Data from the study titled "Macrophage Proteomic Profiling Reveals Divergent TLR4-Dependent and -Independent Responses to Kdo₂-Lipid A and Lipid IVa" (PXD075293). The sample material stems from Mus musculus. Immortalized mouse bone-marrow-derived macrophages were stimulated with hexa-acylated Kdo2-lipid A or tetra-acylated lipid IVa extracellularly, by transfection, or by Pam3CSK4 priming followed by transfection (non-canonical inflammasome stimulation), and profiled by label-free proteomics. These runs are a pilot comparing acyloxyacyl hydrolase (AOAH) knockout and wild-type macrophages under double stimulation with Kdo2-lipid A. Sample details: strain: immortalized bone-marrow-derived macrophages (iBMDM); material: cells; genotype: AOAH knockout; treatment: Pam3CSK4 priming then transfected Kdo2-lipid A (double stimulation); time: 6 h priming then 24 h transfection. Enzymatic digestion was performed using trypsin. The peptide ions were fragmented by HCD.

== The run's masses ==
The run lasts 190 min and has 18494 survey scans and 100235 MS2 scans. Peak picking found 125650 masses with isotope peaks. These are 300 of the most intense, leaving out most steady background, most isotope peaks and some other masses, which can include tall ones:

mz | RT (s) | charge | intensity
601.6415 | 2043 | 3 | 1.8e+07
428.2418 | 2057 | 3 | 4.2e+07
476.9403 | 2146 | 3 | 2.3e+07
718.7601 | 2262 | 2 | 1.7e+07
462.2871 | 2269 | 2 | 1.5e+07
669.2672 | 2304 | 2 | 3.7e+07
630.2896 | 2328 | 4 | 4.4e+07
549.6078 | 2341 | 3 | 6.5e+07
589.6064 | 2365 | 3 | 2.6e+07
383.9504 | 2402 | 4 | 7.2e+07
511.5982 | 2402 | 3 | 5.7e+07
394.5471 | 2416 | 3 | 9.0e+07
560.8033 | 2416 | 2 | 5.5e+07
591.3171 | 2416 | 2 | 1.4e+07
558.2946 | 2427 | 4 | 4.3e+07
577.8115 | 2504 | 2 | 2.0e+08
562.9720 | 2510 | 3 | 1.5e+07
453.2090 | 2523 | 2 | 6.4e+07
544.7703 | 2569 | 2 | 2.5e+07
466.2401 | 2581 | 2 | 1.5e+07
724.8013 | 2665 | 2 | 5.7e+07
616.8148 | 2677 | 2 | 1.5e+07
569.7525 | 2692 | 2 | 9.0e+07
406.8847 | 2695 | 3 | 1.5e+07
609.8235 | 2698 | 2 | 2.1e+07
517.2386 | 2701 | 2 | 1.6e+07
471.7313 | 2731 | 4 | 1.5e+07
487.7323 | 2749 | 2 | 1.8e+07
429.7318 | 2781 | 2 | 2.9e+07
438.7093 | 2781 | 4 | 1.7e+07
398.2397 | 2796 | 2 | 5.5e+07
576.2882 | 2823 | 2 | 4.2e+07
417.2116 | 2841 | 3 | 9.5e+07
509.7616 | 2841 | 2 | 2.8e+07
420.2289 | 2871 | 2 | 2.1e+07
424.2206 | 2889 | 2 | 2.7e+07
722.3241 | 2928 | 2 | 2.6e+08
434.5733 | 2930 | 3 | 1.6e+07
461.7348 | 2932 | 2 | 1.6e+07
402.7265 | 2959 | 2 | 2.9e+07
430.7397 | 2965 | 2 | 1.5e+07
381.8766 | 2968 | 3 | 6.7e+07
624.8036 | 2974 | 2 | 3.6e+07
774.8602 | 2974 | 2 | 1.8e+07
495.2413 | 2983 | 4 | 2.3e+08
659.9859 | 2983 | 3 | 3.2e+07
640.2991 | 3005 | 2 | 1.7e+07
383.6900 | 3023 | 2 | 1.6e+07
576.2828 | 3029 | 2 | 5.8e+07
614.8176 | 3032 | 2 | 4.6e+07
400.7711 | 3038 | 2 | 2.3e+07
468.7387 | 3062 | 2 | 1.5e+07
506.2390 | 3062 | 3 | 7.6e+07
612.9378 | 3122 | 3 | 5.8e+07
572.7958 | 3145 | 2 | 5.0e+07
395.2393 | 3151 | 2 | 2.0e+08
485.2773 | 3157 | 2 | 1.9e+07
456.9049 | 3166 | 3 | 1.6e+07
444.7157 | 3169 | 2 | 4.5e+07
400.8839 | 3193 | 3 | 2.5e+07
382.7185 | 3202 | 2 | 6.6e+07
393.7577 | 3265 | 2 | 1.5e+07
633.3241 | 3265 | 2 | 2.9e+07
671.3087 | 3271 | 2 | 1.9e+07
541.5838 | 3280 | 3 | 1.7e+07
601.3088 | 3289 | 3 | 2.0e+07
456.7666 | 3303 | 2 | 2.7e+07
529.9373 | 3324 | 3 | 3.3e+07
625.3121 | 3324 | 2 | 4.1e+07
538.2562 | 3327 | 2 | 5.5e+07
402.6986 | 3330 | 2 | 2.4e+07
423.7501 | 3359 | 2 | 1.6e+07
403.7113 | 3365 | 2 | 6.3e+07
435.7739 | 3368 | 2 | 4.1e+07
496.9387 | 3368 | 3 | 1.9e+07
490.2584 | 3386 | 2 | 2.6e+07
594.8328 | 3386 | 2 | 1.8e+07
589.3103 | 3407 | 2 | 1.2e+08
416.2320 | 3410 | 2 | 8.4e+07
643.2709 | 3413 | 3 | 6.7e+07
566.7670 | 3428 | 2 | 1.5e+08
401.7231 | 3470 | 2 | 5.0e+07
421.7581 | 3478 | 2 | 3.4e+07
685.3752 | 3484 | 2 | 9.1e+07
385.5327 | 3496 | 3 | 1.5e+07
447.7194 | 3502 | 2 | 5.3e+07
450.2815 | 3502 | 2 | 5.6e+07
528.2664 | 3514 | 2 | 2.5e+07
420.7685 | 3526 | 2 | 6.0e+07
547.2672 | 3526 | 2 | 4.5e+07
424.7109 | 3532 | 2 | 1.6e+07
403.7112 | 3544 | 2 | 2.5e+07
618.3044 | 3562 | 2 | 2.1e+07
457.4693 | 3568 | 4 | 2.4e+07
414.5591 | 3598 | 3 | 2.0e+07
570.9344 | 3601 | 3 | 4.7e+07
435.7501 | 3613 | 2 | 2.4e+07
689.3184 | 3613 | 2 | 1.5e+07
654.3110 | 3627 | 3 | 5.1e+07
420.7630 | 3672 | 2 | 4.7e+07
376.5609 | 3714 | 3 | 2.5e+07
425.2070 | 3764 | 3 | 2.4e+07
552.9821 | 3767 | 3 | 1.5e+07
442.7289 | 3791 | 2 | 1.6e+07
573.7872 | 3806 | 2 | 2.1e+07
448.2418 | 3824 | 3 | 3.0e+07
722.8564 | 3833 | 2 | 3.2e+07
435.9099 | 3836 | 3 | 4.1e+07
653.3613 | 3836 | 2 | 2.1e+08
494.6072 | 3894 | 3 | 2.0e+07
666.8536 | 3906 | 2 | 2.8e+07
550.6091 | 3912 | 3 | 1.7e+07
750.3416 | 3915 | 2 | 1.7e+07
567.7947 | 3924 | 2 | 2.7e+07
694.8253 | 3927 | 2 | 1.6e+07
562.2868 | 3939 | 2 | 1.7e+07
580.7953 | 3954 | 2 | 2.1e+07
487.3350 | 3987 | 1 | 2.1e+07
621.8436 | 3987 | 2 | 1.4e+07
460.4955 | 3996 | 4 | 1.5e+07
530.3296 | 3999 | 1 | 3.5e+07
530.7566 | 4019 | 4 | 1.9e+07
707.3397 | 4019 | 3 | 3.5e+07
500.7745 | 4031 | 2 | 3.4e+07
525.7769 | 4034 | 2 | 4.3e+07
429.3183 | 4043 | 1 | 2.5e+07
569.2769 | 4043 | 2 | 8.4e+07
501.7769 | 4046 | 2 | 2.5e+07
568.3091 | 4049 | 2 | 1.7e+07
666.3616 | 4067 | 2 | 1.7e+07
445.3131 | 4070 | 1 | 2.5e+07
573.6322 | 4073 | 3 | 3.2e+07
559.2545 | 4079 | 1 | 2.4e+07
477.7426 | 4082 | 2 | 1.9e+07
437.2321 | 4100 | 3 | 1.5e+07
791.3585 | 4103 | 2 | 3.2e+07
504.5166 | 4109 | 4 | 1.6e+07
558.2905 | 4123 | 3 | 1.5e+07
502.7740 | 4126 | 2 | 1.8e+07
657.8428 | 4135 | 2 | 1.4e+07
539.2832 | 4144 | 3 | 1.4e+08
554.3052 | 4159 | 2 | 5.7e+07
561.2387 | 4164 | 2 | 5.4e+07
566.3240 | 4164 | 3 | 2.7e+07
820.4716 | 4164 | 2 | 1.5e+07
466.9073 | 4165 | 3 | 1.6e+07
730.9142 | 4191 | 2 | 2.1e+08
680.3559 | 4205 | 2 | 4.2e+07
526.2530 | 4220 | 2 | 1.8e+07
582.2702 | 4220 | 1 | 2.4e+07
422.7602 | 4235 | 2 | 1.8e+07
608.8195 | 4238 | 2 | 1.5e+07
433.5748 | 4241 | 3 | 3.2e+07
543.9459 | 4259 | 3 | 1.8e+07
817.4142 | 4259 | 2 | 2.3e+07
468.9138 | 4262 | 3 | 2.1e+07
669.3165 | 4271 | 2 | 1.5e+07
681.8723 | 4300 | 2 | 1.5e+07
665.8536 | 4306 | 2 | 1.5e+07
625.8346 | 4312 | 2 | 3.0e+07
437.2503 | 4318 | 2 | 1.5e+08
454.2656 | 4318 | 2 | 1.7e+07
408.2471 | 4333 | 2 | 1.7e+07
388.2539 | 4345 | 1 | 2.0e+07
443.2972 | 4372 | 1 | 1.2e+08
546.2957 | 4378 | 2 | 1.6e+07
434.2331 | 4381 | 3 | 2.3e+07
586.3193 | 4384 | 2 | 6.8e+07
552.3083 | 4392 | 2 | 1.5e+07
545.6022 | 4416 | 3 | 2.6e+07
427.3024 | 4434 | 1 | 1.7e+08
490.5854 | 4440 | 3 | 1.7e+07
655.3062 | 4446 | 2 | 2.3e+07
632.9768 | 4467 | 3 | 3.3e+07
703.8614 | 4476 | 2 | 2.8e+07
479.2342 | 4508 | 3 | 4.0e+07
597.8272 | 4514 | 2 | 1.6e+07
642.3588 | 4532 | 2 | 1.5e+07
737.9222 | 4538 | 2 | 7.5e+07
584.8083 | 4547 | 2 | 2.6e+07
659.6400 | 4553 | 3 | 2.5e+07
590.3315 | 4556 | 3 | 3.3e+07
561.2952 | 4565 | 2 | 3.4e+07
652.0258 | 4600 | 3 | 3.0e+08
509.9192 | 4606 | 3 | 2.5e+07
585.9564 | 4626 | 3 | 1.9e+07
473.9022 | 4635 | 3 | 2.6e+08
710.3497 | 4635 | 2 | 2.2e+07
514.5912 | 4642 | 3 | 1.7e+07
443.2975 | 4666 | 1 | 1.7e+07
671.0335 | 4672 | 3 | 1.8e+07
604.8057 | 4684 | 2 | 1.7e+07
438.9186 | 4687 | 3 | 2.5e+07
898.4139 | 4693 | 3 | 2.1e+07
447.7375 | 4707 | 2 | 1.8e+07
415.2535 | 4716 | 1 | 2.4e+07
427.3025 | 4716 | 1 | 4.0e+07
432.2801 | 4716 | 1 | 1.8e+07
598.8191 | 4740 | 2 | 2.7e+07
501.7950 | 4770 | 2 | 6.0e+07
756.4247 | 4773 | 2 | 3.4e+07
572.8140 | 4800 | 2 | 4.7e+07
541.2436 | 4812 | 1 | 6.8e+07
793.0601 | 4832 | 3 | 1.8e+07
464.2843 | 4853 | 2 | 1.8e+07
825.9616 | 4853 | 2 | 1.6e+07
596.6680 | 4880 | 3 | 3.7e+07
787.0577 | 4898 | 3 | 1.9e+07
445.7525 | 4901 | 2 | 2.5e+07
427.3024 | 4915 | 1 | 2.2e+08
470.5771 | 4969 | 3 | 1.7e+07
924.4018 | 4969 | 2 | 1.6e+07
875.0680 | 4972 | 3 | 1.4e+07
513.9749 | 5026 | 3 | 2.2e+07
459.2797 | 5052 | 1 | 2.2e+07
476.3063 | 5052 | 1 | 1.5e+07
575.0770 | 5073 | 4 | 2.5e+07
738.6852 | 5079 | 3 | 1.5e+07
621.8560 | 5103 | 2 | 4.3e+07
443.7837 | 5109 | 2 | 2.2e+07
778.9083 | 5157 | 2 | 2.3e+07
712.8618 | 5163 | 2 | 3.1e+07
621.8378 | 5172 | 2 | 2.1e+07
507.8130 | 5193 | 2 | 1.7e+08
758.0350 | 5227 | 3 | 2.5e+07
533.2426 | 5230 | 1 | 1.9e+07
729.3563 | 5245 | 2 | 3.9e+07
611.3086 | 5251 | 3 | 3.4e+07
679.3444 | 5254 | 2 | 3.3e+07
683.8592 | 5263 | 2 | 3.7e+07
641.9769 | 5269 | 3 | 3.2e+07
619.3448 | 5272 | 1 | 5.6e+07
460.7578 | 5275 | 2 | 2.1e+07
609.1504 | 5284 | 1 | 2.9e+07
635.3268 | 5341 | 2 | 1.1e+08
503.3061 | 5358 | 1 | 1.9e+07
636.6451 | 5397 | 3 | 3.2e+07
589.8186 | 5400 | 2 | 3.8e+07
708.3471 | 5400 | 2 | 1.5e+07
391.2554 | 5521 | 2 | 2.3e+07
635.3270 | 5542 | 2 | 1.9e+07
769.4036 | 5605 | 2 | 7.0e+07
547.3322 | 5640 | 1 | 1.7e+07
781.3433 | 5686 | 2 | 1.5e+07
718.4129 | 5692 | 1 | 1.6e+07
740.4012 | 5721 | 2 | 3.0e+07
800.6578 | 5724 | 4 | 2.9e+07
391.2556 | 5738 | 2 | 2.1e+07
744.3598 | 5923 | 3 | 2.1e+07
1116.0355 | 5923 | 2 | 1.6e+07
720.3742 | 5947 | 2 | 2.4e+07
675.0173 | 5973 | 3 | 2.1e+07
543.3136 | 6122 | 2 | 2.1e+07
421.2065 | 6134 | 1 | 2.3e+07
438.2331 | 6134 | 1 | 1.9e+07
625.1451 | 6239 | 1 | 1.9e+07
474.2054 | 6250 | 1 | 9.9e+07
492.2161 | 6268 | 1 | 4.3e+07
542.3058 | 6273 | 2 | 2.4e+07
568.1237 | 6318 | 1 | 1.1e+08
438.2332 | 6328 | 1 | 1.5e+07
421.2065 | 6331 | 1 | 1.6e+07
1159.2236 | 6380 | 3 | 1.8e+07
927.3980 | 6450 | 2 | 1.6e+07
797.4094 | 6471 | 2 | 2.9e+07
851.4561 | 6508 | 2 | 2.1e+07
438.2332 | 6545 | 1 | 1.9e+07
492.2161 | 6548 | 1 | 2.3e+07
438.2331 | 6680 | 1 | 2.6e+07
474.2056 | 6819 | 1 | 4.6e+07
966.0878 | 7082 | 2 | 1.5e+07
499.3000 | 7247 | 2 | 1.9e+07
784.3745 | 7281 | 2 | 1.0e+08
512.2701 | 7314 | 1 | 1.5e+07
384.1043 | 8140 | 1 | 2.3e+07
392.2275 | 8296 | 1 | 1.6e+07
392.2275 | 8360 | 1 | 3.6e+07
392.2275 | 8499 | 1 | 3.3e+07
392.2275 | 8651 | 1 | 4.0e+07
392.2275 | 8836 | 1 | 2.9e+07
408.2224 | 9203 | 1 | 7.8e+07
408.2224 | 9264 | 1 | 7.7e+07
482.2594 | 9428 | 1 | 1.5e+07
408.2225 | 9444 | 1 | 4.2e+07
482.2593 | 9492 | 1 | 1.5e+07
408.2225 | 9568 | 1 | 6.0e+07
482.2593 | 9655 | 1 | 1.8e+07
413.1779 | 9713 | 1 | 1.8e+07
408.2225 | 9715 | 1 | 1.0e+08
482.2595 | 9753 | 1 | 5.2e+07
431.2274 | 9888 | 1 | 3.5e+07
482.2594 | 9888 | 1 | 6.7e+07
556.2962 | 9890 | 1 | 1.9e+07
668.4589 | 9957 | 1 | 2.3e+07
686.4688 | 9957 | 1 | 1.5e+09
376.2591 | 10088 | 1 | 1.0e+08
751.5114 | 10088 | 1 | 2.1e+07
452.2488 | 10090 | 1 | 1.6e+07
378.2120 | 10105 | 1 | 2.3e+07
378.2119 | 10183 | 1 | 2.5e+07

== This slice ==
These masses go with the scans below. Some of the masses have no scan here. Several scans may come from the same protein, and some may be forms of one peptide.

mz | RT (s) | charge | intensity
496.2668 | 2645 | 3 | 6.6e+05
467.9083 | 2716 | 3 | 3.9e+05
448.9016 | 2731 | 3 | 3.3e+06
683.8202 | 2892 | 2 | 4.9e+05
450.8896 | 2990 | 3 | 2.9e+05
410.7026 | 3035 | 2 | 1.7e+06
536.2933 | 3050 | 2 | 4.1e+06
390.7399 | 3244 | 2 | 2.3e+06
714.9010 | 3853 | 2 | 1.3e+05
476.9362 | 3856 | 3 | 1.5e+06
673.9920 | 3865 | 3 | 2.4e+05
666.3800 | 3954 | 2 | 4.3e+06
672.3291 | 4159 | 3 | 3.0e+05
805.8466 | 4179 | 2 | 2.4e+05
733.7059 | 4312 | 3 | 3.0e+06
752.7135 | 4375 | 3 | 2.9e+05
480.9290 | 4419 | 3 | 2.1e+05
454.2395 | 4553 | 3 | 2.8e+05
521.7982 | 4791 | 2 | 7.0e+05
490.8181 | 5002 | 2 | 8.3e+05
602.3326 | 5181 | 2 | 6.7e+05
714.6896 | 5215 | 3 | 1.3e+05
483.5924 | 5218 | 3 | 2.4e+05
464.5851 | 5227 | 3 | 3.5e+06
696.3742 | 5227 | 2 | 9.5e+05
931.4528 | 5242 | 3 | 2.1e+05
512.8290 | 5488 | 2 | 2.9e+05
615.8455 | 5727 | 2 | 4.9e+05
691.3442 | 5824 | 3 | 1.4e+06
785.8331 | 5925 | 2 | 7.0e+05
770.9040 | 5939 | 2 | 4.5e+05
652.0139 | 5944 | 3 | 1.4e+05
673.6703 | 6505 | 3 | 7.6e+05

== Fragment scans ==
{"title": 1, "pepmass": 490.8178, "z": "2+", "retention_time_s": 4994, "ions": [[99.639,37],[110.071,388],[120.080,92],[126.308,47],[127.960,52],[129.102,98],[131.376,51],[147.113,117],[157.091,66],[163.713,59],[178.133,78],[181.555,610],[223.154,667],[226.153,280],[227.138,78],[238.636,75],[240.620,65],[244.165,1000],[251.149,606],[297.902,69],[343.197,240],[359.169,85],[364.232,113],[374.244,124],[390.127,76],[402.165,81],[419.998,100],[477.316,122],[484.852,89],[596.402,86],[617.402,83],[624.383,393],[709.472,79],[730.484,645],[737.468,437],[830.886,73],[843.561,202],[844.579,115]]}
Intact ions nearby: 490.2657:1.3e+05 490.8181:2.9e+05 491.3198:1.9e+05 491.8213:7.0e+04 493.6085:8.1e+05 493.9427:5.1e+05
Likeliest peptide: HILLFLPK
ID confidence: secure
Protein: Protein disulfide-isomerase (P4hb, P09103)
Fragment matches: 110.071 H immonium, 120.080 F immonium, 129.102 y1-H2O, 147.113 y1, 223.154 a2, 226.153 y2-H2O, 227.138 y2-NH3, 244.165 y2, 251.149 b2, 364.232 b3, 374.244 internal-LLF, 477.316 b4, 617.402 y5, 624.383 b5, 709.472 a6, 730.484 y6, 737.468 b6, 843.561 y7

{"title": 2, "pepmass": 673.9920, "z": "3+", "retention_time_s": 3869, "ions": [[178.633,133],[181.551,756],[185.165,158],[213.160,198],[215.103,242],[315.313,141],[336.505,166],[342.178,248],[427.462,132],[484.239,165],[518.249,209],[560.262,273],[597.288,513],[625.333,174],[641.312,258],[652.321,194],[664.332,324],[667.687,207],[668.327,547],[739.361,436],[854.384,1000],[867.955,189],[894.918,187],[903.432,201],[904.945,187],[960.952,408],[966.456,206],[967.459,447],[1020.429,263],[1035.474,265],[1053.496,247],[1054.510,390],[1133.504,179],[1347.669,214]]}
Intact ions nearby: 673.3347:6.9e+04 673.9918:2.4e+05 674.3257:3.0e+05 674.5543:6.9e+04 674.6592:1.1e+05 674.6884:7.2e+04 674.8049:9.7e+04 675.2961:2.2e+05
Likeliest peptide: VDQSLHTNASLDAASEYAK
ID confidence: probable
Protein: Neurolysin, mitochondrial (Nln, Q91YP2)
Fragment matches: 215.103 b2, 484.239 y9^2+, 518.249 b10-H2O^2+, 597.288 y5, 641.312 b12^2+, 668.327 y6, 739.361 y7, 854.384 y8, 894.918 y17-NH3^2+, 903.432 y17^2+, 960.952 y18^2+, 966.456 b9, 967.459 y9, 1035.474 b10-H2O, 1053.496 b10, 1054.510 y10

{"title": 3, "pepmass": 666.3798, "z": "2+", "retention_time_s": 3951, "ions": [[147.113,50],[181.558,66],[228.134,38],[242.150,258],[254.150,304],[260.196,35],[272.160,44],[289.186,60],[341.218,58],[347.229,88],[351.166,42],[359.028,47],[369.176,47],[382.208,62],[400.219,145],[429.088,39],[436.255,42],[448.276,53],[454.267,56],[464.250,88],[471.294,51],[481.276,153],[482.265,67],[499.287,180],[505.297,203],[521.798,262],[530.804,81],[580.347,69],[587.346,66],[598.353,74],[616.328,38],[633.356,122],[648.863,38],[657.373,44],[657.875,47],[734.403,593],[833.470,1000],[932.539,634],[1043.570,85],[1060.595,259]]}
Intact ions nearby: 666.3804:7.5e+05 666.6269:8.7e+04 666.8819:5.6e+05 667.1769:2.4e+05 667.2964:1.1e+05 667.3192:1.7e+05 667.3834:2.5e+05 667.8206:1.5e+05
Likeliest peptide: GTIQVVTQGTSLK
ID confidence: secure
Protein: D-3-phosphoglycerate dehydrogenase (Phgdh, Q61753)
Fragment matches: 147.113 y1, 228.134 internal-QV, 242.150 internal-IQ, 254.150 b3-H2O, 260.196 y2, 272.160 b3, 341.218 internal-IQV, 347.229 y3, 382.208 b4-H2O, 400.219 b4, 448.276 y4, 471.294 a5, 481.276 b5-H2O, 482.265 b5-NH3, 499.287 b5, 505.297 y5, 521.798 y10-H2O^2+, 530.804 y10^2+, 580.347 b6-H2O, 587.346 y11^2+, 598.353 b6, 616.328 y6-NH3, 633.356 y6, 657.373 p-H2O^2+, 657.875 p-H2O^2+ isotope, 734.403 y7, 833.470 y8, 932.539 y9, 1043.570 y10-NH3, 1060.595 y10

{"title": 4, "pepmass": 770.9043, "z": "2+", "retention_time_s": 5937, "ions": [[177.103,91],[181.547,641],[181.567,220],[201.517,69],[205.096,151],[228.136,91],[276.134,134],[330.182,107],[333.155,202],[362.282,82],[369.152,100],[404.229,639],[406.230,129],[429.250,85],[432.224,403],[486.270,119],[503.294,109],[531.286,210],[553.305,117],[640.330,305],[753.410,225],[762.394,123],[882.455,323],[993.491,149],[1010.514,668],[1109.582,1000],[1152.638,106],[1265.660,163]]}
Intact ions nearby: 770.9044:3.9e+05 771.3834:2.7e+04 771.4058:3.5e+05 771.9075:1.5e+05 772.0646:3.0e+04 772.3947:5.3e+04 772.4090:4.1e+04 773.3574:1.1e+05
Likeliest peptide: GFAGVVQEISFGTTK
ID confidence: secure
Protein: T-complex protein 1 subunit epsilon (Cct5, P80316)
Fragment matches: 177.103 a2, 205.096 b2, 228.136 internal-VQ, 276.134 b3, 333.155 b4, 404.229 a5, 406.230 y4, 432.224 b5, 503.294 a6, 531.286 b6, 640.330 y6, 753.410 y7, 762.394 p-NH3^2+, 882.455 y8, 993.491 y9-NH3, 1010.514 y9, 1109.582 y10, 1265.660 y12

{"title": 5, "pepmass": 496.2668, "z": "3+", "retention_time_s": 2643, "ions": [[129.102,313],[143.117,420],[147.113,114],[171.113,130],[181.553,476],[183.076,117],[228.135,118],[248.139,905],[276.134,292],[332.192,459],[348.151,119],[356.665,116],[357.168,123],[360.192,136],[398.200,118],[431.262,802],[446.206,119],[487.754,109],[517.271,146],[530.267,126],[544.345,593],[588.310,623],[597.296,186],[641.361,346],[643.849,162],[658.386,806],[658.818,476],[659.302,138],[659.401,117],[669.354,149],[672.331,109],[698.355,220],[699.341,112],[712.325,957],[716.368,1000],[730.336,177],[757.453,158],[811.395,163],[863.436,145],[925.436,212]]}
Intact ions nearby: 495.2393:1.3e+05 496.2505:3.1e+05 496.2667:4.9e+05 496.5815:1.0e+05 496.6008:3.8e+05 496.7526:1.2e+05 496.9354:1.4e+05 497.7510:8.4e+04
Likeliest peptide: EASKQADVNLVNAK
ID confidence: secure
Protein: D-3-phosphoglycerate dehydrogenase (Phgdh, Q61753)
Fragment matches: 129.102 y1-H2O, 147.113 y1, 183.076 b2-H2O, 228.135 internal-NL, 332.192 y3, 356.665 b7-H2O^2+, 398.200 b4-H2O, 431.262 y4, 544.345 y5, 597.296 b6-H2O, 641.361 y6-NH3, 643.849 y12^2+, 658.386 y6, 712.325 b7-H2O, 730.336 b7, 757.453 y7, 811.395 b8-H2O, 925.436 b9-H2O

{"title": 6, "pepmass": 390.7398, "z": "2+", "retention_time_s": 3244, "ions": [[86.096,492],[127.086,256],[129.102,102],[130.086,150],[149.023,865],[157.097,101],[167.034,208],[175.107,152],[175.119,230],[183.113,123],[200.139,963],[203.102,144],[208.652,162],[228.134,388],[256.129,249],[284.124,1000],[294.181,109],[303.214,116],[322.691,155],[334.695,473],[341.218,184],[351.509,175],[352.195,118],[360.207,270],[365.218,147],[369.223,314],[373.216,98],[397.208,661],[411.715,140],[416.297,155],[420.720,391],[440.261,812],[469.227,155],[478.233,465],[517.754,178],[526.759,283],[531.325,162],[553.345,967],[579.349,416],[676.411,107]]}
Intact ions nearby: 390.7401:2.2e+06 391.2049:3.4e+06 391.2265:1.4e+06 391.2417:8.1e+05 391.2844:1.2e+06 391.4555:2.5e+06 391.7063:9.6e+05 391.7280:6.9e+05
Likeliest peptide: NLIAPPR
ID confidence: probable
Protein: Eukaryotic translation initiation factor 2 subunit 1 (Eif2s1, Q6ZWX6)
Fragment matches: 86.096 L/I immonium, 175.119 y1, 200.139 a2, 228.134 b2, 341.218 b3, 352.195 y3-NH3, 369.223 y3, 440.261 y4, 553.345 y5

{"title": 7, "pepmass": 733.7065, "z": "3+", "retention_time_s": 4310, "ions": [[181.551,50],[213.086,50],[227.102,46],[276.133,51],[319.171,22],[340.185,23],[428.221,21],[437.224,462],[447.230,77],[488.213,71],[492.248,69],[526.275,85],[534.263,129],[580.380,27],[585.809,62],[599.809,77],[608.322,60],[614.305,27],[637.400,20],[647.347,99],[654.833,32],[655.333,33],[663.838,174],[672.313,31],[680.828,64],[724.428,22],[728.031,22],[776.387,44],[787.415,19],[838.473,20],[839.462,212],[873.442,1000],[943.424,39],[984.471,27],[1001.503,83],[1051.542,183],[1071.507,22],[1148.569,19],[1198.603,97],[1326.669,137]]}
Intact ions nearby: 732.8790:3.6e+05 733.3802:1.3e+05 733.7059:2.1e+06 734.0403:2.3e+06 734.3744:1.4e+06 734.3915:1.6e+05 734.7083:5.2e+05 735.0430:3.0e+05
Likeliest peptide: VGVKPVGSDPDFQPELSGAGSR
ID confidence: secure
Protein: Thioredoxin-like protein 1 (Txnl1, Q8CDN6)
Fragment matches: 213.086 internal-DP, 227.102 internal-PE, 276.133 internal-FQ, 319.171 y3, 340.185 internal-PEL, 428.221 y9-H2O^2+, 437.224 y9^2+, 447.230 y5, 488.213 internal-PDFQ, 492.248 y10-H2O^2+, 526.275 b11^2+, 534.263 y6, 580.380 b6, 599.809 b12^2+, 637.400 b7, 647.347 y7, 654.833 b13-H2O^2+, 655.333 b13-H2O^2+ isotope, 663.838 b13^2+, 672.313 y13-NH3^2+, 680.828 y13^2+, 724.428 b8, 728.031 p-NH3^3+, 776.387 y8, 839.462 b9, 873.442 y9, 984.471 y10-NH3, 1001.503 y10, 1051.542 b11, 1148.569 y11, 1198.603 b12, 1326.669 b13

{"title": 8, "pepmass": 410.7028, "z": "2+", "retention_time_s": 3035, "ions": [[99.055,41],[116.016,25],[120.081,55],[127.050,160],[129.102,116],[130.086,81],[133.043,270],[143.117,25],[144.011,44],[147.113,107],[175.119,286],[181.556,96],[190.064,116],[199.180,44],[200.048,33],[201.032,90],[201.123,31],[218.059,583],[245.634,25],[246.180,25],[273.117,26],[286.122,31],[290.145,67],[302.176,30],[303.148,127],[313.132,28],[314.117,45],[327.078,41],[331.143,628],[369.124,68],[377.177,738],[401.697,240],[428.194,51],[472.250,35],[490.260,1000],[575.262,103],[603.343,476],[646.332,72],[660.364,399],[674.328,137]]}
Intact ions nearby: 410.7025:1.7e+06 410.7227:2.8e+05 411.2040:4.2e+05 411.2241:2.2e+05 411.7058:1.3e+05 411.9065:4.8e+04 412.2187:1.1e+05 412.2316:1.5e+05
Likeliest peptide: C[+57.0215]GLLSDR
ID confidence: secure
Protein: Macrophage migration inhibitory factor (Mif, P34884)
Fragment matches: 133.043 a1, 175.119 y1, 190.064 a2, 200.048 b2-H2O, 201.123 internal-LS, 218.059 b2, 245.634 y4^2+, 273.117 y2-NH3, 290.145 y2, 302.176 y5^2+, 303.148 a3, 313.132 b3-H2O, 331.143 b3, 377.177 y3, 401.697 p-H2O^2+, 472.250 y4-H2O, 490.260 y4, 603.343 y5, 660.364 y6

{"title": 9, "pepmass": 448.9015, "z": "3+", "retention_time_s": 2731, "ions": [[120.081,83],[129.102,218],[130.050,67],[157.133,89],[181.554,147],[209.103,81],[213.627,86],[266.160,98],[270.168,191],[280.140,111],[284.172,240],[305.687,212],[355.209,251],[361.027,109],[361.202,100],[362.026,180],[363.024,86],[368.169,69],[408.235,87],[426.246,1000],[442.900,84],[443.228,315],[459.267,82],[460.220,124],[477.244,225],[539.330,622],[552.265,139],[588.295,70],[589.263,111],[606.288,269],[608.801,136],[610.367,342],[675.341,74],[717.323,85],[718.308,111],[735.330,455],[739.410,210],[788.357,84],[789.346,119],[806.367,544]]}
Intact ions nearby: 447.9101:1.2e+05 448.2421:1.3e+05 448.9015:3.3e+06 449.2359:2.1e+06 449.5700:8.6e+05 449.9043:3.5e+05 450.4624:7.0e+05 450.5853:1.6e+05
Likeliest peptide: KSNFEEALAAHK
ID confidence: secure
Protein: Protein disulfide-isomerase (P4hb, P09103)
Fragment matches: 120.081 F immonium, 129.102 y1-H2O, 209.103 internal-AH, 213.627 y4^2+, 266.160 y2-H2O, 270.168 y5^2+, 280.140 internal-AAH, 284.172 y2, 305.687 y6^2+, 355.209 y3, 361.202 y7-H2O^2+, 368.169 b6^2+, 408.235 y4-H2O, 426.246 y4, 442.900 p-H2O^3+, 443.228 p-NH3^3+, 460.220 b4-NH3, 477.244 b4, 539.330 y5, 589.263 b5-NH3, 606.288 b5, 608.801 y11^2+, 610.367 y6, 717.323 b6-H2O, 718.308 b6-NH3, 735.330 b6, 739.410 y7, 788.357 b7-H2O, 789.346 b7-NH3, 806.367 b7

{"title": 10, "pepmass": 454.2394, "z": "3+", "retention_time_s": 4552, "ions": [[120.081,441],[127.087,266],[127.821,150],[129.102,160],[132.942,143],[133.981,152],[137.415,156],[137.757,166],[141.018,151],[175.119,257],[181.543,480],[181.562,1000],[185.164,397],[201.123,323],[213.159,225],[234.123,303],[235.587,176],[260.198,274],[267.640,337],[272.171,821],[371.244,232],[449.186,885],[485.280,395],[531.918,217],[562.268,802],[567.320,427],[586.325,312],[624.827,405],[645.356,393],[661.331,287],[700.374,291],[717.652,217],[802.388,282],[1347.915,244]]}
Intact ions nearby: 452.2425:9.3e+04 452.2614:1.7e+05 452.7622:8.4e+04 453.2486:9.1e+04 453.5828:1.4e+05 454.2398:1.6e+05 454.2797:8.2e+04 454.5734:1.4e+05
Likeliest peptide: [+57.0215]-PM[+15.9949]FIVNTNVPR
ID confidence: favoured
Could also be: [+57.0215]-P[+15.9949]MFIVNTNVPR [outside chance]
Same sequence; the site is what is uncertain.
Protein: Macrophage migration inhibitory factor (Mif, P34884), if the peptide is right
Fragment matches for the leading candidate: 120.081 F immonium, 127.087 a1, 175.119 y1, 185.164 internal-IV-CO, 213.159 internal-IV, 272.171 y2, 371.244 y3, 449.186 b3, 485.280 y4, 562.268 b4, 586.325 y5, 661.331 b5, 700.374 y6

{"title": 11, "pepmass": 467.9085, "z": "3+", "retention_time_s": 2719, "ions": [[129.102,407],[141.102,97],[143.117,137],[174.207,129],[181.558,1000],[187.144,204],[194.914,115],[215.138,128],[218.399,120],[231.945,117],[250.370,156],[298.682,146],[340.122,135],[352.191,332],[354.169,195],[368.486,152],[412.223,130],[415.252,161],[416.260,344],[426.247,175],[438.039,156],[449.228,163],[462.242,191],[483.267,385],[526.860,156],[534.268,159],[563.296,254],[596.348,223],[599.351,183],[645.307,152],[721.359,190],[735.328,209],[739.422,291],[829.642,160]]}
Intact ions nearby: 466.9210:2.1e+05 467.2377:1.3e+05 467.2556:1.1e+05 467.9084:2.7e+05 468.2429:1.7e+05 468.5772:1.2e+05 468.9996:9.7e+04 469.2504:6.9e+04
Likeliest peptide: KSNFEEALAAH[+57.0215]K
ID confidence: outside chance
Protein: Protein disulfide-isomerase (P4hb, P09103), if the peptide is right
Fragment matches: 129.102 y1-H2O, 298.682 y5^2+, 412.223 y3, 462.242 p-NH3^3+, 483.267 y4, 596.348 y5, 735.328 b6

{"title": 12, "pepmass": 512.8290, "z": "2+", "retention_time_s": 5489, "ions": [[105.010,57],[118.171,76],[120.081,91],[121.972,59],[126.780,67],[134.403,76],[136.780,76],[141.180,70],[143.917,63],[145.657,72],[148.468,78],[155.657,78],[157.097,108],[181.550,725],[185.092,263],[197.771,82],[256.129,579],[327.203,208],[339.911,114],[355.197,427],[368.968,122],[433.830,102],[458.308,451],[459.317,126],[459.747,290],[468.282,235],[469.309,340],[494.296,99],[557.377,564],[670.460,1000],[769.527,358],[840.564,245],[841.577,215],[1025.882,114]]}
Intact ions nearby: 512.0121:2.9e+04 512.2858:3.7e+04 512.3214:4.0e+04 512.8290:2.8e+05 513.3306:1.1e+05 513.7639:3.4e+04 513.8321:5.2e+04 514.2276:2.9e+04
Likeliest peptide: SPAVIVGLLR
ID confidence: secure
Protein: D-3-phosphoglycerate dehydrogenase (Phgdh, Q61753)
Fragment matches: 157.097 a2, 185.092 b2, 256.129 b3, 327.203 a4, 355.197 b4, 458.308 y4, 468.282 b5, 469.309 y9^2+, 557.377 y5, 670.460 y6, 769.527 y7, 840.564 y8

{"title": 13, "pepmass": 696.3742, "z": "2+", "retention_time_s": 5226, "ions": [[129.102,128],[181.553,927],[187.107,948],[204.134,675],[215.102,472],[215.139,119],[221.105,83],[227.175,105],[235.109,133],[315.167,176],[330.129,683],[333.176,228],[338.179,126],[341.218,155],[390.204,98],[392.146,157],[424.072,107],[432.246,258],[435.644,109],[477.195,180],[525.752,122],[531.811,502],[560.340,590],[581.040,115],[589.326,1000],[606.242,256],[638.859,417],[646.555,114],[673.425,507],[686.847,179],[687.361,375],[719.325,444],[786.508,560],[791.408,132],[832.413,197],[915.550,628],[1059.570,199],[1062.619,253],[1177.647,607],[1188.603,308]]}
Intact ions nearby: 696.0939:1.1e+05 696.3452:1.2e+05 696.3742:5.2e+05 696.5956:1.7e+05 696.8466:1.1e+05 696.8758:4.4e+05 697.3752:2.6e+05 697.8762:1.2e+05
Likeliest peptide: DVDFELIKVEGK
ID confidence: secure
Protein: T-complex protein 1 subunit epsilon (Cct5, P80316)
Fragment matches: 129.102 y1-H2O, 187.107 a2, 204.134 y2, 215.102 b2, 227.175 internal-LI, 315.167 y3-H2O, 330.129 b3, 333.176 y3, 390.204 internal-FEL, 392.146 internal-DFE, 432.246 y4, 477.195 b4, 531.811 y9^2+, 560.340 y5, 589.326 y10^2+, 606.242 b5, 638.859 y11^2+, 673.425 y6, 719.325 b6, 786.508 y7, 832.413 b7, 915.550 y8, 1059.570 b9, 1062.619 y9, 1177.647 y10, 1188.603 b10

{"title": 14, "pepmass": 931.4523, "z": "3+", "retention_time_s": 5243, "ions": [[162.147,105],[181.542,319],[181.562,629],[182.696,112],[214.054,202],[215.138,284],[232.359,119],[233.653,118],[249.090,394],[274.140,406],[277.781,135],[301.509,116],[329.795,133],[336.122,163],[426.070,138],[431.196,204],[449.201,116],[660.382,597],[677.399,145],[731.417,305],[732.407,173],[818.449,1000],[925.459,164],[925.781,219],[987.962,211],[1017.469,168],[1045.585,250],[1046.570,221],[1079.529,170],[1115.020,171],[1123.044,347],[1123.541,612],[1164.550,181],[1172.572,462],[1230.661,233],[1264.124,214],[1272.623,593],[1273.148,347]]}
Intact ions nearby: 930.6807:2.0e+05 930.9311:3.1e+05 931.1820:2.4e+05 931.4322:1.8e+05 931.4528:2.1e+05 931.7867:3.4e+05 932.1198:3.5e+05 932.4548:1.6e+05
Likeliest peptide: TM[+15.9949]SIVSYNHLGNNDGQNLSAPLQFR
ID confidence: probable
Protein: Inositol-3-phosphate synthase 1 (Isyna1, Q9JHU9)
Fragment matches: 249.090 b2, 336.122 b3, 431.196 b4-H2O, 449.201 b4, 660.382 y5, 731.417 y6, 818.449 y7, 925.459 p-H2O^3+, 925.781 p-NH3^3+, 987.962 b18^2+, 1045.585 y9, 1079.529 y19^2+, 1123.044 y20^2+, 1123.541 y20^2+ isotope, 1172.572 y21^2+, 1230.661 y11, 1264.124 y23-NH3^2+, 1272.623 y23^2+

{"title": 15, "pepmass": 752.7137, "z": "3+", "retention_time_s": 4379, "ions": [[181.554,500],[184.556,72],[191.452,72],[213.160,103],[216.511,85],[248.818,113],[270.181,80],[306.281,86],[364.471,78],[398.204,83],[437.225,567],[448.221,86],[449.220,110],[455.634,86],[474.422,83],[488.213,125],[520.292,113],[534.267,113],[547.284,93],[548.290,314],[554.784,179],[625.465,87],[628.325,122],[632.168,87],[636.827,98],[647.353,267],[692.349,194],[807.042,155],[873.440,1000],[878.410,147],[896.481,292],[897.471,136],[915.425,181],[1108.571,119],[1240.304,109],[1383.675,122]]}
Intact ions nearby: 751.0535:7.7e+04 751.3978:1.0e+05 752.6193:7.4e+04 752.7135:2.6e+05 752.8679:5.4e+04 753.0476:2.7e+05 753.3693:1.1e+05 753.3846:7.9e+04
Likeliest peptide: VGVK[+57.0215]PVGSDPDFQPELSGAGSR
ID confidence: outside chance
Could also be: [+57.0215]-VGVKPVGSDPDFQPELSGAGSR [outside chance]; VGVKPVGSD[+57.0215]PDFQPELSGAGSR [outside chance]
Same sequence; the site is what is uncertain.
Protein: Thioredoxin-like protein 1 (Txnl1, Q8CDN6), if the peptide is right
Fragment matches for the leading candidate: 437.225 y9^2+, 488.213 internal-PDFQ, 534.267 y6, 554.784 b11^2+, 628.325 b12^2+, 647.353 y7, 692.349 b13^2+, 873.440 y9, 896.481 b9, 1108.571 b11, 1383.675 b13

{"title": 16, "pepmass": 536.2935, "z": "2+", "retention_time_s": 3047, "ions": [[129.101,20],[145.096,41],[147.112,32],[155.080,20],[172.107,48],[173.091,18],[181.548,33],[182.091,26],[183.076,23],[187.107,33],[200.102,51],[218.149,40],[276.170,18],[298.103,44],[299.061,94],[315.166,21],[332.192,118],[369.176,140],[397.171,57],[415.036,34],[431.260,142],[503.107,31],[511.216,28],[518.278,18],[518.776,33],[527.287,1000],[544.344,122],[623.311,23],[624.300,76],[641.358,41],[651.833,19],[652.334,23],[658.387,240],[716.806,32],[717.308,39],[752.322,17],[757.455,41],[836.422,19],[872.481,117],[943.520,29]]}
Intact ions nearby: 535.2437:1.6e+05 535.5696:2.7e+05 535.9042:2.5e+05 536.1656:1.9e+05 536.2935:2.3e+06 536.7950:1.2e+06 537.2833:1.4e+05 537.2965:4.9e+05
Compared with scan 5, this peptide measures about 415.21 Da lighter. Shared peaks include that scan's y1, y3, y4, y5, y6 and y7.
Likeliest peptide: QADVNLVNAK
ID confidence: secure
Protein: D-3-phosphoglycerate dehydrogenase (Phgdh, Q61753)
Fragment matches: 129.101 y1-H2O, 147.112 y1, 172.107 a2, 182.091 b2-H2O, 183.076 b2-NH3, 200.102 b2, 218.149 y2, 298.103 b3-NH3, 315.166 y3-NH3, 332.192 y3, 397.171 b4-NH3, 431.260 y4, 511.216 b5-NH3, 527.287 p-H2O^2+, 544.344 y5, 623.311 b6-H2O, 624.300 b6-NH3, 641.358 y6-NH3, 658.387 y6, 757.455 y7, 836.422 b8-H2O, 872.481 y8, 943.520 y9

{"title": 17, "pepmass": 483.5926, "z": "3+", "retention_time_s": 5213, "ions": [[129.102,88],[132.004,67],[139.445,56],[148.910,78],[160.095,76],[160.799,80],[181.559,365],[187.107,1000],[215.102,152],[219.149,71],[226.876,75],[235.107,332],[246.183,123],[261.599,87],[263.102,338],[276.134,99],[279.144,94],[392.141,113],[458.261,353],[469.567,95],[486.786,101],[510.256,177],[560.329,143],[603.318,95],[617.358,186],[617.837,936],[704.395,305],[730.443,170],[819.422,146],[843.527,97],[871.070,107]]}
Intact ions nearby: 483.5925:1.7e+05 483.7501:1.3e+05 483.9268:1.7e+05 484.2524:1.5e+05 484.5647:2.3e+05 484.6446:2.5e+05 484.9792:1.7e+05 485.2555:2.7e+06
Likeliest peptide: DVDFELIK[+57.0215]VEGK
ID confidence: uncertain
Could also be: DVDFELIKVE[+57.0215]GK [outside chance]; DVDFELIKVEGK[+57.0215] [outside chance]
Same sequence; the site is what is uncertain.
Protein: T-complex protein 1 subunit epsilon (Cct5, P80316), if the peptide is right
Fragment matches for the leading candidate: 129.102 y1-H2O, 187.107 a2, 215.102 b2, 235.107 internal-DF-CO, 263.102 internal-DF, 392.141 internal-DFE, 486.786 y8^2+, 560.329 y9^2+, 617.358 y5, 617.837 y10^2+, 730.443 y6, 843.527 y7

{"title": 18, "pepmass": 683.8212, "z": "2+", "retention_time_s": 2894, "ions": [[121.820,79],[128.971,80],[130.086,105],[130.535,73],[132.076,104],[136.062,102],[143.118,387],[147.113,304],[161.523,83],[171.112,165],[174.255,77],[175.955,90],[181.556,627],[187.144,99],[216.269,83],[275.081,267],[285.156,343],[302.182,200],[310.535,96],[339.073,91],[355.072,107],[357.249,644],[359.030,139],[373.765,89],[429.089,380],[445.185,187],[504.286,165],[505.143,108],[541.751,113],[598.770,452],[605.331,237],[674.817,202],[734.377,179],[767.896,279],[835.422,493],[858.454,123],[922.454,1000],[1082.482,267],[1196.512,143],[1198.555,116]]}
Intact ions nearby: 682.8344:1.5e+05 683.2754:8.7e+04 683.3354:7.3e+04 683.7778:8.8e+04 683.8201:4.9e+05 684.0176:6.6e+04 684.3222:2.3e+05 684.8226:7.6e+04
Likeliest peptide: GLNC[+57.0215]STETM[+15.9949]PIK
ID confidence: secure
Protein: Eukaryotic translation initiation factor 2 subunit 1 (Eif2s1, Q6ZWX6)
Fragment matches: 130.086 y1-NH3, 143.118 a2, 147.113 y1, 171.112 b2, 275.081 internal-NC[+57.0215], 285.156 b3, 357.249 y3, 445.185 b4, 504.286 y4, 541.751 y9^2+, 598.770 y10^2+, 605.331 y5, 674.817 p-H2O^2+, 734.377 y6, 835.422 y7, 858.454 y8-CH4SO, 922.454 y8, 1082.482 y9, 1196.512 y10

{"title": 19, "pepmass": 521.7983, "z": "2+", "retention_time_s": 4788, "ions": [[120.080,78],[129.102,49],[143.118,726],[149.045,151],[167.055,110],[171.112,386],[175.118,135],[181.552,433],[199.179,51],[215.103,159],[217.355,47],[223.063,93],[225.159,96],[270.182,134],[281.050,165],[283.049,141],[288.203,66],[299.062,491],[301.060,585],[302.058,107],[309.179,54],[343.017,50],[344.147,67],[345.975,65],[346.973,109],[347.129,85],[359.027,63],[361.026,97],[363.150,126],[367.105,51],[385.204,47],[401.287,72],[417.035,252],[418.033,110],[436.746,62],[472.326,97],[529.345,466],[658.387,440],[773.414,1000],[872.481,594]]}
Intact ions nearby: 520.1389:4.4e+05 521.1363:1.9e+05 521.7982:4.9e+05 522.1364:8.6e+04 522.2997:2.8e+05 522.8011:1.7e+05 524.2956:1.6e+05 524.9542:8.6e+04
Likeliest peptide: GIVDEGALLR
ID confidence: secure
Protein: D-3-phosphoglycerate dehydrogenase (Phgdh, Q61753)
Fragment matches: 143.118 a2, 171.112 b2, 175.118 y1, 215.103 internal-VD, 270.182 b3, 288.203 y2, 344.147 internal-VDE, 385.204 b4, 401.287 y3, 436.746 y8^2+, 472.326 y4, 529.345 y5, 658.387 y6, 773.414 y7, 872.481 y8

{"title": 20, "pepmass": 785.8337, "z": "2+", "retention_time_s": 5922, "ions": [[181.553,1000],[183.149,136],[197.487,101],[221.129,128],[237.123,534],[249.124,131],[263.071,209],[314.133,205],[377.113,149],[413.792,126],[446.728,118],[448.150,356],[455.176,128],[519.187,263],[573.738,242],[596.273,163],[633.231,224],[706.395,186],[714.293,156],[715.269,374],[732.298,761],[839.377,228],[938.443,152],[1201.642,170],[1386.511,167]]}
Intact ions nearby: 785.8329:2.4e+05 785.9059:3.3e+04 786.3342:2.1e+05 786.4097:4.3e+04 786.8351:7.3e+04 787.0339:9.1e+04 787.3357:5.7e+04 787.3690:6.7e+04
Likeliest peptide: DM[+15.9949]NAANVGWNGSTFA
ID confidence: secure
Protein: Macrophage migration inhibitory factor (Mif, P34884)
Fragment matches: 221.129 internal-TF-CO, 237.123 y2, 249.124 internal-TF, 263.071 b2, 377.113 b3, 448.150 b4, 519.187 b5, 596.273 y6, 633.231 b6, 714.293 b7-H2O, 715.269 b7-NH3, 732.298 b7, 839.377 y8, 938.443 y9

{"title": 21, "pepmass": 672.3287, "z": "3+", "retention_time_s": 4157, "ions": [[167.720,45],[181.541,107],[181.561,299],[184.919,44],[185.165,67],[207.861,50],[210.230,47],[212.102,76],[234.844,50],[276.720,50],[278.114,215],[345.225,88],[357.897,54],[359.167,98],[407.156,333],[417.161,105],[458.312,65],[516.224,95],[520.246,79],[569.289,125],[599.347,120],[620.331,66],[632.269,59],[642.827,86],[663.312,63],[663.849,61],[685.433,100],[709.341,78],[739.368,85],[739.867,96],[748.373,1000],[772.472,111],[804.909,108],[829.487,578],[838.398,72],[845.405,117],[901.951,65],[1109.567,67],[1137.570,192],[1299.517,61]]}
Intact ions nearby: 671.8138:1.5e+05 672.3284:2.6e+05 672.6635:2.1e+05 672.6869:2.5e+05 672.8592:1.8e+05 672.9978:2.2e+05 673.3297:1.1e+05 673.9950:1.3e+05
Likeliest peptide: YNEIPNFPQSTVQGHAGR
ID confidence: probable
Protein: Purine nucleoside phosphorylase (Pnp, P23492)
Fragment matches: 212.102 internal-PN, 278.114 b2, 407.156 b3, 520.246 b4, 569.289 y11^2+, 642.827 y12^2+, 739.368 y14-H2O^2+, 739.867 y14-NH3^2+, 748.373 y14^2+, 804.909 y15^2+, 1137.570 y11

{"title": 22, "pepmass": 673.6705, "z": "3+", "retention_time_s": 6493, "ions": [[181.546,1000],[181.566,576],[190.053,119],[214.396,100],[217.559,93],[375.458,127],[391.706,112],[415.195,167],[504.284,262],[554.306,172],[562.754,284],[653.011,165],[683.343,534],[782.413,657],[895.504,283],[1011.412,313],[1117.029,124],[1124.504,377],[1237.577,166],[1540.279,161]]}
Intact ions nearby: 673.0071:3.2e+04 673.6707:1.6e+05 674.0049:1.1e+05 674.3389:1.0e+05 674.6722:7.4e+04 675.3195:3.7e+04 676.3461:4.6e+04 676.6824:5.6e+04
Likeliest peptide: [+42.0106]-M[+15.9949]NVEHEVNLLVEEIHR
ID confidence: probable
Protein: Costars family protein ABRACL (Abracl, Q4KML4)
Fragment matches: 190.053 b1, 391.706 y6^2+, 554.306 y4, 562.754 b9^2+, 683.343 y5, 782.413 y6, 895.504 y7, 1011.412 b8, 1124.504 b9, 1237.577 b10

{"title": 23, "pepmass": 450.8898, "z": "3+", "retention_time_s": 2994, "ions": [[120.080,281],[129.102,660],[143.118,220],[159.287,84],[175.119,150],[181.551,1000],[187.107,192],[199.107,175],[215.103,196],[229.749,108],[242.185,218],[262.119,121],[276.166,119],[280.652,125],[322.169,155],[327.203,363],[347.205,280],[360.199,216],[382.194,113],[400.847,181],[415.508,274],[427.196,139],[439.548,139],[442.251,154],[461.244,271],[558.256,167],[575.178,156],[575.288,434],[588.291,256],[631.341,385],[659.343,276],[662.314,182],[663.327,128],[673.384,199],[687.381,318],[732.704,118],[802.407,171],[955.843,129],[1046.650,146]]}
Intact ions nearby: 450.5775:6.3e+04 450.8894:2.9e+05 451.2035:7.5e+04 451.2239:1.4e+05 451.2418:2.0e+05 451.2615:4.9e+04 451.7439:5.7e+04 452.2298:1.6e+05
Likeliest peptide: VHGFFTSNNATR
ID confidence: secure
Protein: 26S proteasome non-ATPase regulatory subunit 3 (Psmd3, P14685)
Fragment matches: 120.080 F immonium, 175.119 y1, 276.166 y2, 347.205 y3, 461.244 y4, 558.256 y5-NH3, 575.288 y5, 588.291 b5, 662.314 y6

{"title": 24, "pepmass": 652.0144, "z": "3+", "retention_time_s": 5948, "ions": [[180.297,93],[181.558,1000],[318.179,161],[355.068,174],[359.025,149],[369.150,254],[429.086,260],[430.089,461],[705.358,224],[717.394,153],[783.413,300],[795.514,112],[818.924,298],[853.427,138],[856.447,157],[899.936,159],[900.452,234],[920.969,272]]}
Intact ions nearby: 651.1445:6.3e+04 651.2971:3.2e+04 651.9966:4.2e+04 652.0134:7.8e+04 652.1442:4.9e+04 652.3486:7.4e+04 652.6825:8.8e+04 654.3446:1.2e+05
Likeliest peptide: LGFAGVVQEISFGTTK[+57.0215]DK
ID confidence: outside chance
Could also be: LGFAGVVQEISFGTTKD[+57.0215]K [outside chance]
Same sequence; the site is what is uncertain.
Protein: T-complex protein 1 subunit epsilon (Cct5, P80316), if the peptide is right
Fragment matches for the leading candidate: 318.179 b3, 705.358 y12^2+, 783.413 y14^2+, 818.924 y15^2+, 853.427 y7, 920.969 y17^2+

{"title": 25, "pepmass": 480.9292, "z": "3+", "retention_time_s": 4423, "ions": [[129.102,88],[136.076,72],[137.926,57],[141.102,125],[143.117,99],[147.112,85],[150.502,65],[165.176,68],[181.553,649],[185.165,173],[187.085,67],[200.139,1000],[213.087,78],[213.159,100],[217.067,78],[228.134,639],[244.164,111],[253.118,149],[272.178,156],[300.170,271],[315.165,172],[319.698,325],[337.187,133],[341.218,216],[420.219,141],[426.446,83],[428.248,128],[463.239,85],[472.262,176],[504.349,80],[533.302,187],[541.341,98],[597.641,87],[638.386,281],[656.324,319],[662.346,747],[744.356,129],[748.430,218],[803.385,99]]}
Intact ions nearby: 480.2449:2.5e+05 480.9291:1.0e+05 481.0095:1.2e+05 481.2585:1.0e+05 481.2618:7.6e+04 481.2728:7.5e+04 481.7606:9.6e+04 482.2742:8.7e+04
Likeliest peptide: KESVPDFPLSPPK
ID confidence: secure
Protein: Stathmin (Stmn1, P54227)
Fragment matches: 129.102 y1-H2O, 147.112 y1, 244.164 y2, 319.698 y6^2+, 341.218 y3, 428.248 y4, 541.341 y5, 638.386 y6, 656.324 b6, 803.385 b7

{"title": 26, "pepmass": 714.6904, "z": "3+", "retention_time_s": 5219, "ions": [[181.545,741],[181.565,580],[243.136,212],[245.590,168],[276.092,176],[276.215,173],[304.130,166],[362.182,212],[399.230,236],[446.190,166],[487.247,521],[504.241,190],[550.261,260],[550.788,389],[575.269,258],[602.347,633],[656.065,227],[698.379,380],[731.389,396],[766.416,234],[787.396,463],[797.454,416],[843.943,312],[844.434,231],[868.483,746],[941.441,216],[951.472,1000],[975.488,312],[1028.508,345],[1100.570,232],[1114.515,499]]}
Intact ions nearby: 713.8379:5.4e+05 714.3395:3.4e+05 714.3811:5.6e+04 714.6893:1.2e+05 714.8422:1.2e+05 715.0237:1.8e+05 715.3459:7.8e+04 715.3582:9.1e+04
Likeliest peptide: IRADIEVAC[+57.0215]YGYEGIDAVK
ID confidence: probable
Protein: Eukaryotic translation initiation factor 2 subunit 1 (Eif2s1, Q6ZWX6)
Fragment matches: 399.230 b7^2+, 602.347 y6, 698.379 b6, 731.389 y7, 797.454 b7, 868.483 b8, 951.472 y9, 1028.508 b9

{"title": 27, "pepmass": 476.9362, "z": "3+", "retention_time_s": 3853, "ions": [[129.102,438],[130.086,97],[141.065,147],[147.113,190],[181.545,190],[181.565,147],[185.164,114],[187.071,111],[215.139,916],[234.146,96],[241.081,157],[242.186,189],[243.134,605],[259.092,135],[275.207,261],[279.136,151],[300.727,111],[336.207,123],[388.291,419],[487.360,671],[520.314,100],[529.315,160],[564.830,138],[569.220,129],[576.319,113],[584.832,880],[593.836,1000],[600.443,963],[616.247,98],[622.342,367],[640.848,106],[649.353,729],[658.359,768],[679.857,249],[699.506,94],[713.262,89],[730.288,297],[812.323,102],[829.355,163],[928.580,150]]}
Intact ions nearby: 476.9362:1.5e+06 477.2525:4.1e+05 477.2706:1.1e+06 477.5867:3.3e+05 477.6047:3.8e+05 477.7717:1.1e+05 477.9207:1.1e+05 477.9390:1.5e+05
Likeliest peptide: LEEEDNVLVLKK
ID confidence: secure
Protein: Protein disulfide-isomerase (P4hb, P09103)
Fragment matches: 129.102 y1-H2O, 130.086 y1-NH3, 147.113 y1, 215.139 a2, 241.081 internal-EE-H2O, 242.186 internal-LK, 243.134 b2, 259.092 internal-EE, 275.207 y2, 300.727 y5^2+, 388.291 y3, 487.360 y4, 520.314 y9-H2O^2+, 529.315 y9^2+, 584.832 y10-H2O^2+, 593.836 y10^2+, 600.443 y5, 616.247 b5, 649.353 y11-H2O^2+, 658.359 y11^2+, 699.506 y6, 713.262 b6-NH3, 730.288 b6, 812.323 b7-NH3, 829.355 b7, 928.580 y8

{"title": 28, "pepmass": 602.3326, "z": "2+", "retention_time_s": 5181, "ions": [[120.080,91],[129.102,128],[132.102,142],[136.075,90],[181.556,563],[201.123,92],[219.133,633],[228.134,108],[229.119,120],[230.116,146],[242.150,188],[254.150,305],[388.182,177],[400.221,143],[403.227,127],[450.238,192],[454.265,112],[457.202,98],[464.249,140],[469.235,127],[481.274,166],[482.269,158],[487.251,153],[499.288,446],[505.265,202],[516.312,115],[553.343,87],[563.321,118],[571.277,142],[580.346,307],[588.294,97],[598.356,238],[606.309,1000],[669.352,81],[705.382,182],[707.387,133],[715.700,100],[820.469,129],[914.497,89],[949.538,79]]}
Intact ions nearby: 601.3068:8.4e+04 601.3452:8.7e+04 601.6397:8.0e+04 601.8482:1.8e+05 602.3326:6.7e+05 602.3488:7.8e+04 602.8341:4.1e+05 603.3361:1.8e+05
Relative to scan 3, the neutral mass is about 128.09 Da lighter. Recurring here: scan 3's b4, b5 and b6. Moved by the same mass: scan 3's y2 to 132.102 (y1 here), y3 to 219.133 (y2 here), y6 to 505.265 (y5 here), y7 to 606.309 (y6 here), y8 to 705.382 (y7 here).
Likeliest peptide: GTIQVVTQGTSL
ID confidence: secure
Protein: D-3-phosphoglycerate dehydrogenase (Phgdh, Q61753)
Fragment matches: 132.102 y1, 201.123 y2-H2O, 219.133 y2, 228.134 internal-QV, 230.116 internal-TQ, 242.150 internal-IQ, 254.150 b3-H2O, 388.182 internal-TQGT, 400.221 b4, 481.274 b5-H2O, 487.251 y5-H2O, 499.288 b5, 505.265 y5, 580.346 b6-H2O, 588.294 y6-H2O, 598.356 b6, 606.309 y6, 705.382 y7, 914.497 y9-H2O

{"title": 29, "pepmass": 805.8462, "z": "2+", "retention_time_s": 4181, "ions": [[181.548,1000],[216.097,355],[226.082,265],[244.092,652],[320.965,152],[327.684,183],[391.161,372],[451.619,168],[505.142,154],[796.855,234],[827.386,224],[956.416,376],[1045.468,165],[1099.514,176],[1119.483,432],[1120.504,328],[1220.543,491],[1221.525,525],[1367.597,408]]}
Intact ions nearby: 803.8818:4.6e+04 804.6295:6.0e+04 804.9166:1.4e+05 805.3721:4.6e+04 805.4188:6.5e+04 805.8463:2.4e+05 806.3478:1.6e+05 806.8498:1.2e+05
Likeliest peptide: NEFTYEDYETTAK
ID confidence: probable
Protein: Purine nucleoside phosphorylase (Pnp, P23492)
Fragment matches: 216.097 a2, 226.082 b2-H2O, 244.092 b2, 391.161 b3, 956.416 y8, 1119.483 y9, 1367.597 y11

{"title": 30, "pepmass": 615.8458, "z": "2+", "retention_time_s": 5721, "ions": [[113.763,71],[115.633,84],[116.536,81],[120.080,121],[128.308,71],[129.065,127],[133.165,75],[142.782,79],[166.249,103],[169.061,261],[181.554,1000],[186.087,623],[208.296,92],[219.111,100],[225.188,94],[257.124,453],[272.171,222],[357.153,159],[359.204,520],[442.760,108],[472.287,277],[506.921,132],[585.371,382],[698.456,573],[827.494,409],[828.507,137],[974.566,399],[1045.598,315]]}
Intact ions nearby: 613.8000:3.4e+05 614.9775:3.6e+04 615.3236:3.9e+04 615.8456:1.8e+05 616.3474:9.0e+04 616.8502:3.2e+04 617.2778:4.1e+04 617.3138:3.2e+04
Likeliest peptide: GQAFELILSPR
ID confidence: secure
Protein: Stathmin (Stmn1, P54227)
Fragment matches: 120.080 F immonium, 169.061 b2-NH3, 186.087 b2, 219.111 internal-AF, 257.124 b3, 272.171 y2, 359.204 y3, 472.287 y4, 585.371 y5, 698.456 y6, 827.494 y7, 974.566 y8, 1045.598 y9

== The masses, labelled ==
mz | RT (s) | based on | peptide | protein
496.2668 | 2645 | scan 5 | EASKQADVNLVNAK | Phgdh
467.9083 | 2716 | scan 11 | KSNFEEALAAH[+57.0215]K (only a guess) | P4hb, if the peptide is right
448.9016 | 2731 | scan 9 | KSNFEEALAAHK | P4hb
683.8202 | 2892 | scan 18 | GLNC[+57.0215]STETM[+15.9949]PIK | Eif2s1
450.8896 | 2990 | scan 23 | VHGFFTSNNATR | Psmd3
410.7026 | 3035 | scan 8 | C[+57.0215]GLLSDR | Mif
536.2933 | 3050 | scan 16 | QADVNLVNAK | Phgdh
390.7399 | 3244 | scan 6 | NLIAPPR | Eif2s1
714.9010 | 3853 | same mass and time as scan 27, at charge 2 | LEEEDNVLVLKK | P4hb
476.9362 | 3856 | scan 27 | LEEEDNVLVLKK | P4hb
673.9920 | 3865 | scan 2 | VDQSLHTNASLDAASEYAK | Nln
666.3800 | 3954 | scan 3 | GTIQVVTQGTSLK | Phgdh
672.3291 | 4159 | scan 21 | YNEIPNFPQSTVQGHAGR | Pnp
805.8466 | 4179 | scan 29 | NEFTYEDYETTAK | Pnp
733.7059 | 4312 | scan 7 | VGVKPVGSDPDFQPELSGAGSR | Txnl1
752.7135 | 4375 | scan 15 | VGVK[+57.0215]PVGSDPDFQPELSGAGSR (only a guess) | Txnl1, if the peptide is right
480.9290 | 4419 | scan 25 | KESVPDFPLSPPK | Stmn1
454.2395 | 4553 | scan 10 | [+57.0215]-PM[+15.9949]FIVNTNVPR (uncertain) | Mif, if the peptide is right
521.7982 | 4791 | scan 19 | GIVDEGALLR | Phgdh
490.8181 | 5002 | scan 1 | HILLFLPK | P4hb
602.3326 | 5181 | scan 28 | GTIQVVTQGTSL | Phgdh
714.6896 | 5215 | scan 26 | IRADIEVAC[+57.0215]YGYEGIDAVK | Eif2s1
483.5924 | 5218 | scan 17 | DVDFELIK[+57.0215]VEGK (only a guess) | Cct5, if the peptide is right
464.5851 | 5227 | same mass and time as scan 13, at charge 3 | DVDFELIKVEGK | Cct5
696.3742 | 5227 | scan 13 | DVDFELIKVEGK | Cct5
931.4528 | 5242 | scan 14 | TM[+15.9949]SIVSYNHLGNNDGQNLSAPLQFR | Isyna1
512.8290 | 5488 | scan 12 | SPAVIVGLLR | Phgdh
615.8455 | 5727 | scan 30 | GQAFELILSPR | Stmn1
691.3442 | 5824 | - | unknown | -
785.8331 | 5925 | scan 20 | DM[+15.9949]NAANVGWNGSTFA | Mif
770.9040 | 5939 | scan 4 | GFAGVVQEISFGTTK | Cct5
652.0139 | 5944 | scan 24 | LGFAGVVQEISFGTTK[+57.0215]DK (only a guess) | Cct5, if the peptide is right
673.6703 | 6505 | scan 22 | [+42.0106]-M[+15.9949]NVEHEVNLLVEEIHR | Abracl

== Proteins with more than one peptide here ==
- Scans 1, 9 and 27: 3 peptides of Protein disulfide-isomerase (P4hb, P09103). These scans cover residues 22-44 and 258-265 of its 509 residues. Scan 11 may belong here too.
- Scans 3, 5, 12, 16, 19 and 28: 6 peptides of D-3-phosphoglycerate dehydrogenase (Phgdh, Q61753). These scans cover residues 238-247, 352-364 and 371-394 of its 533 residues.
- Scans 4 and 13: 2 peptides of T-complex protein 1 subunit epsilon (Cct5, P80316). These scans cover residues 203-214 and 354-368 of its 541 residues. Scans 17 and 24 may belong here too.
- Scans 6, 18 and 26: 3 peptides of Eukaryotic translation initiation factor 2 subunit 1 (Eif2s1, Q6ZWX6). These scans cover residues 191-209, 215-226 and 228-234 of its 315 residues.
- Scans 8 and 20: 2 peptides of Macrophage migration inhibitory factor (Mif, P34884). These scans cover residues 81-87 and 101-115 of its 115 residues. Scan 10 may belong here too.
- Scans 21 and 29: 2 peptides of Purine nucleoside phosphorylase (Pnp, P23492). These scans cover residues 3-15 and 50-67 of its 289 residues.
- Scans 25 and 30: 2 peptides of Stathmin (Stmn1, P54227). These scans cover residues 17-27 and 29-41 of its 149 residues.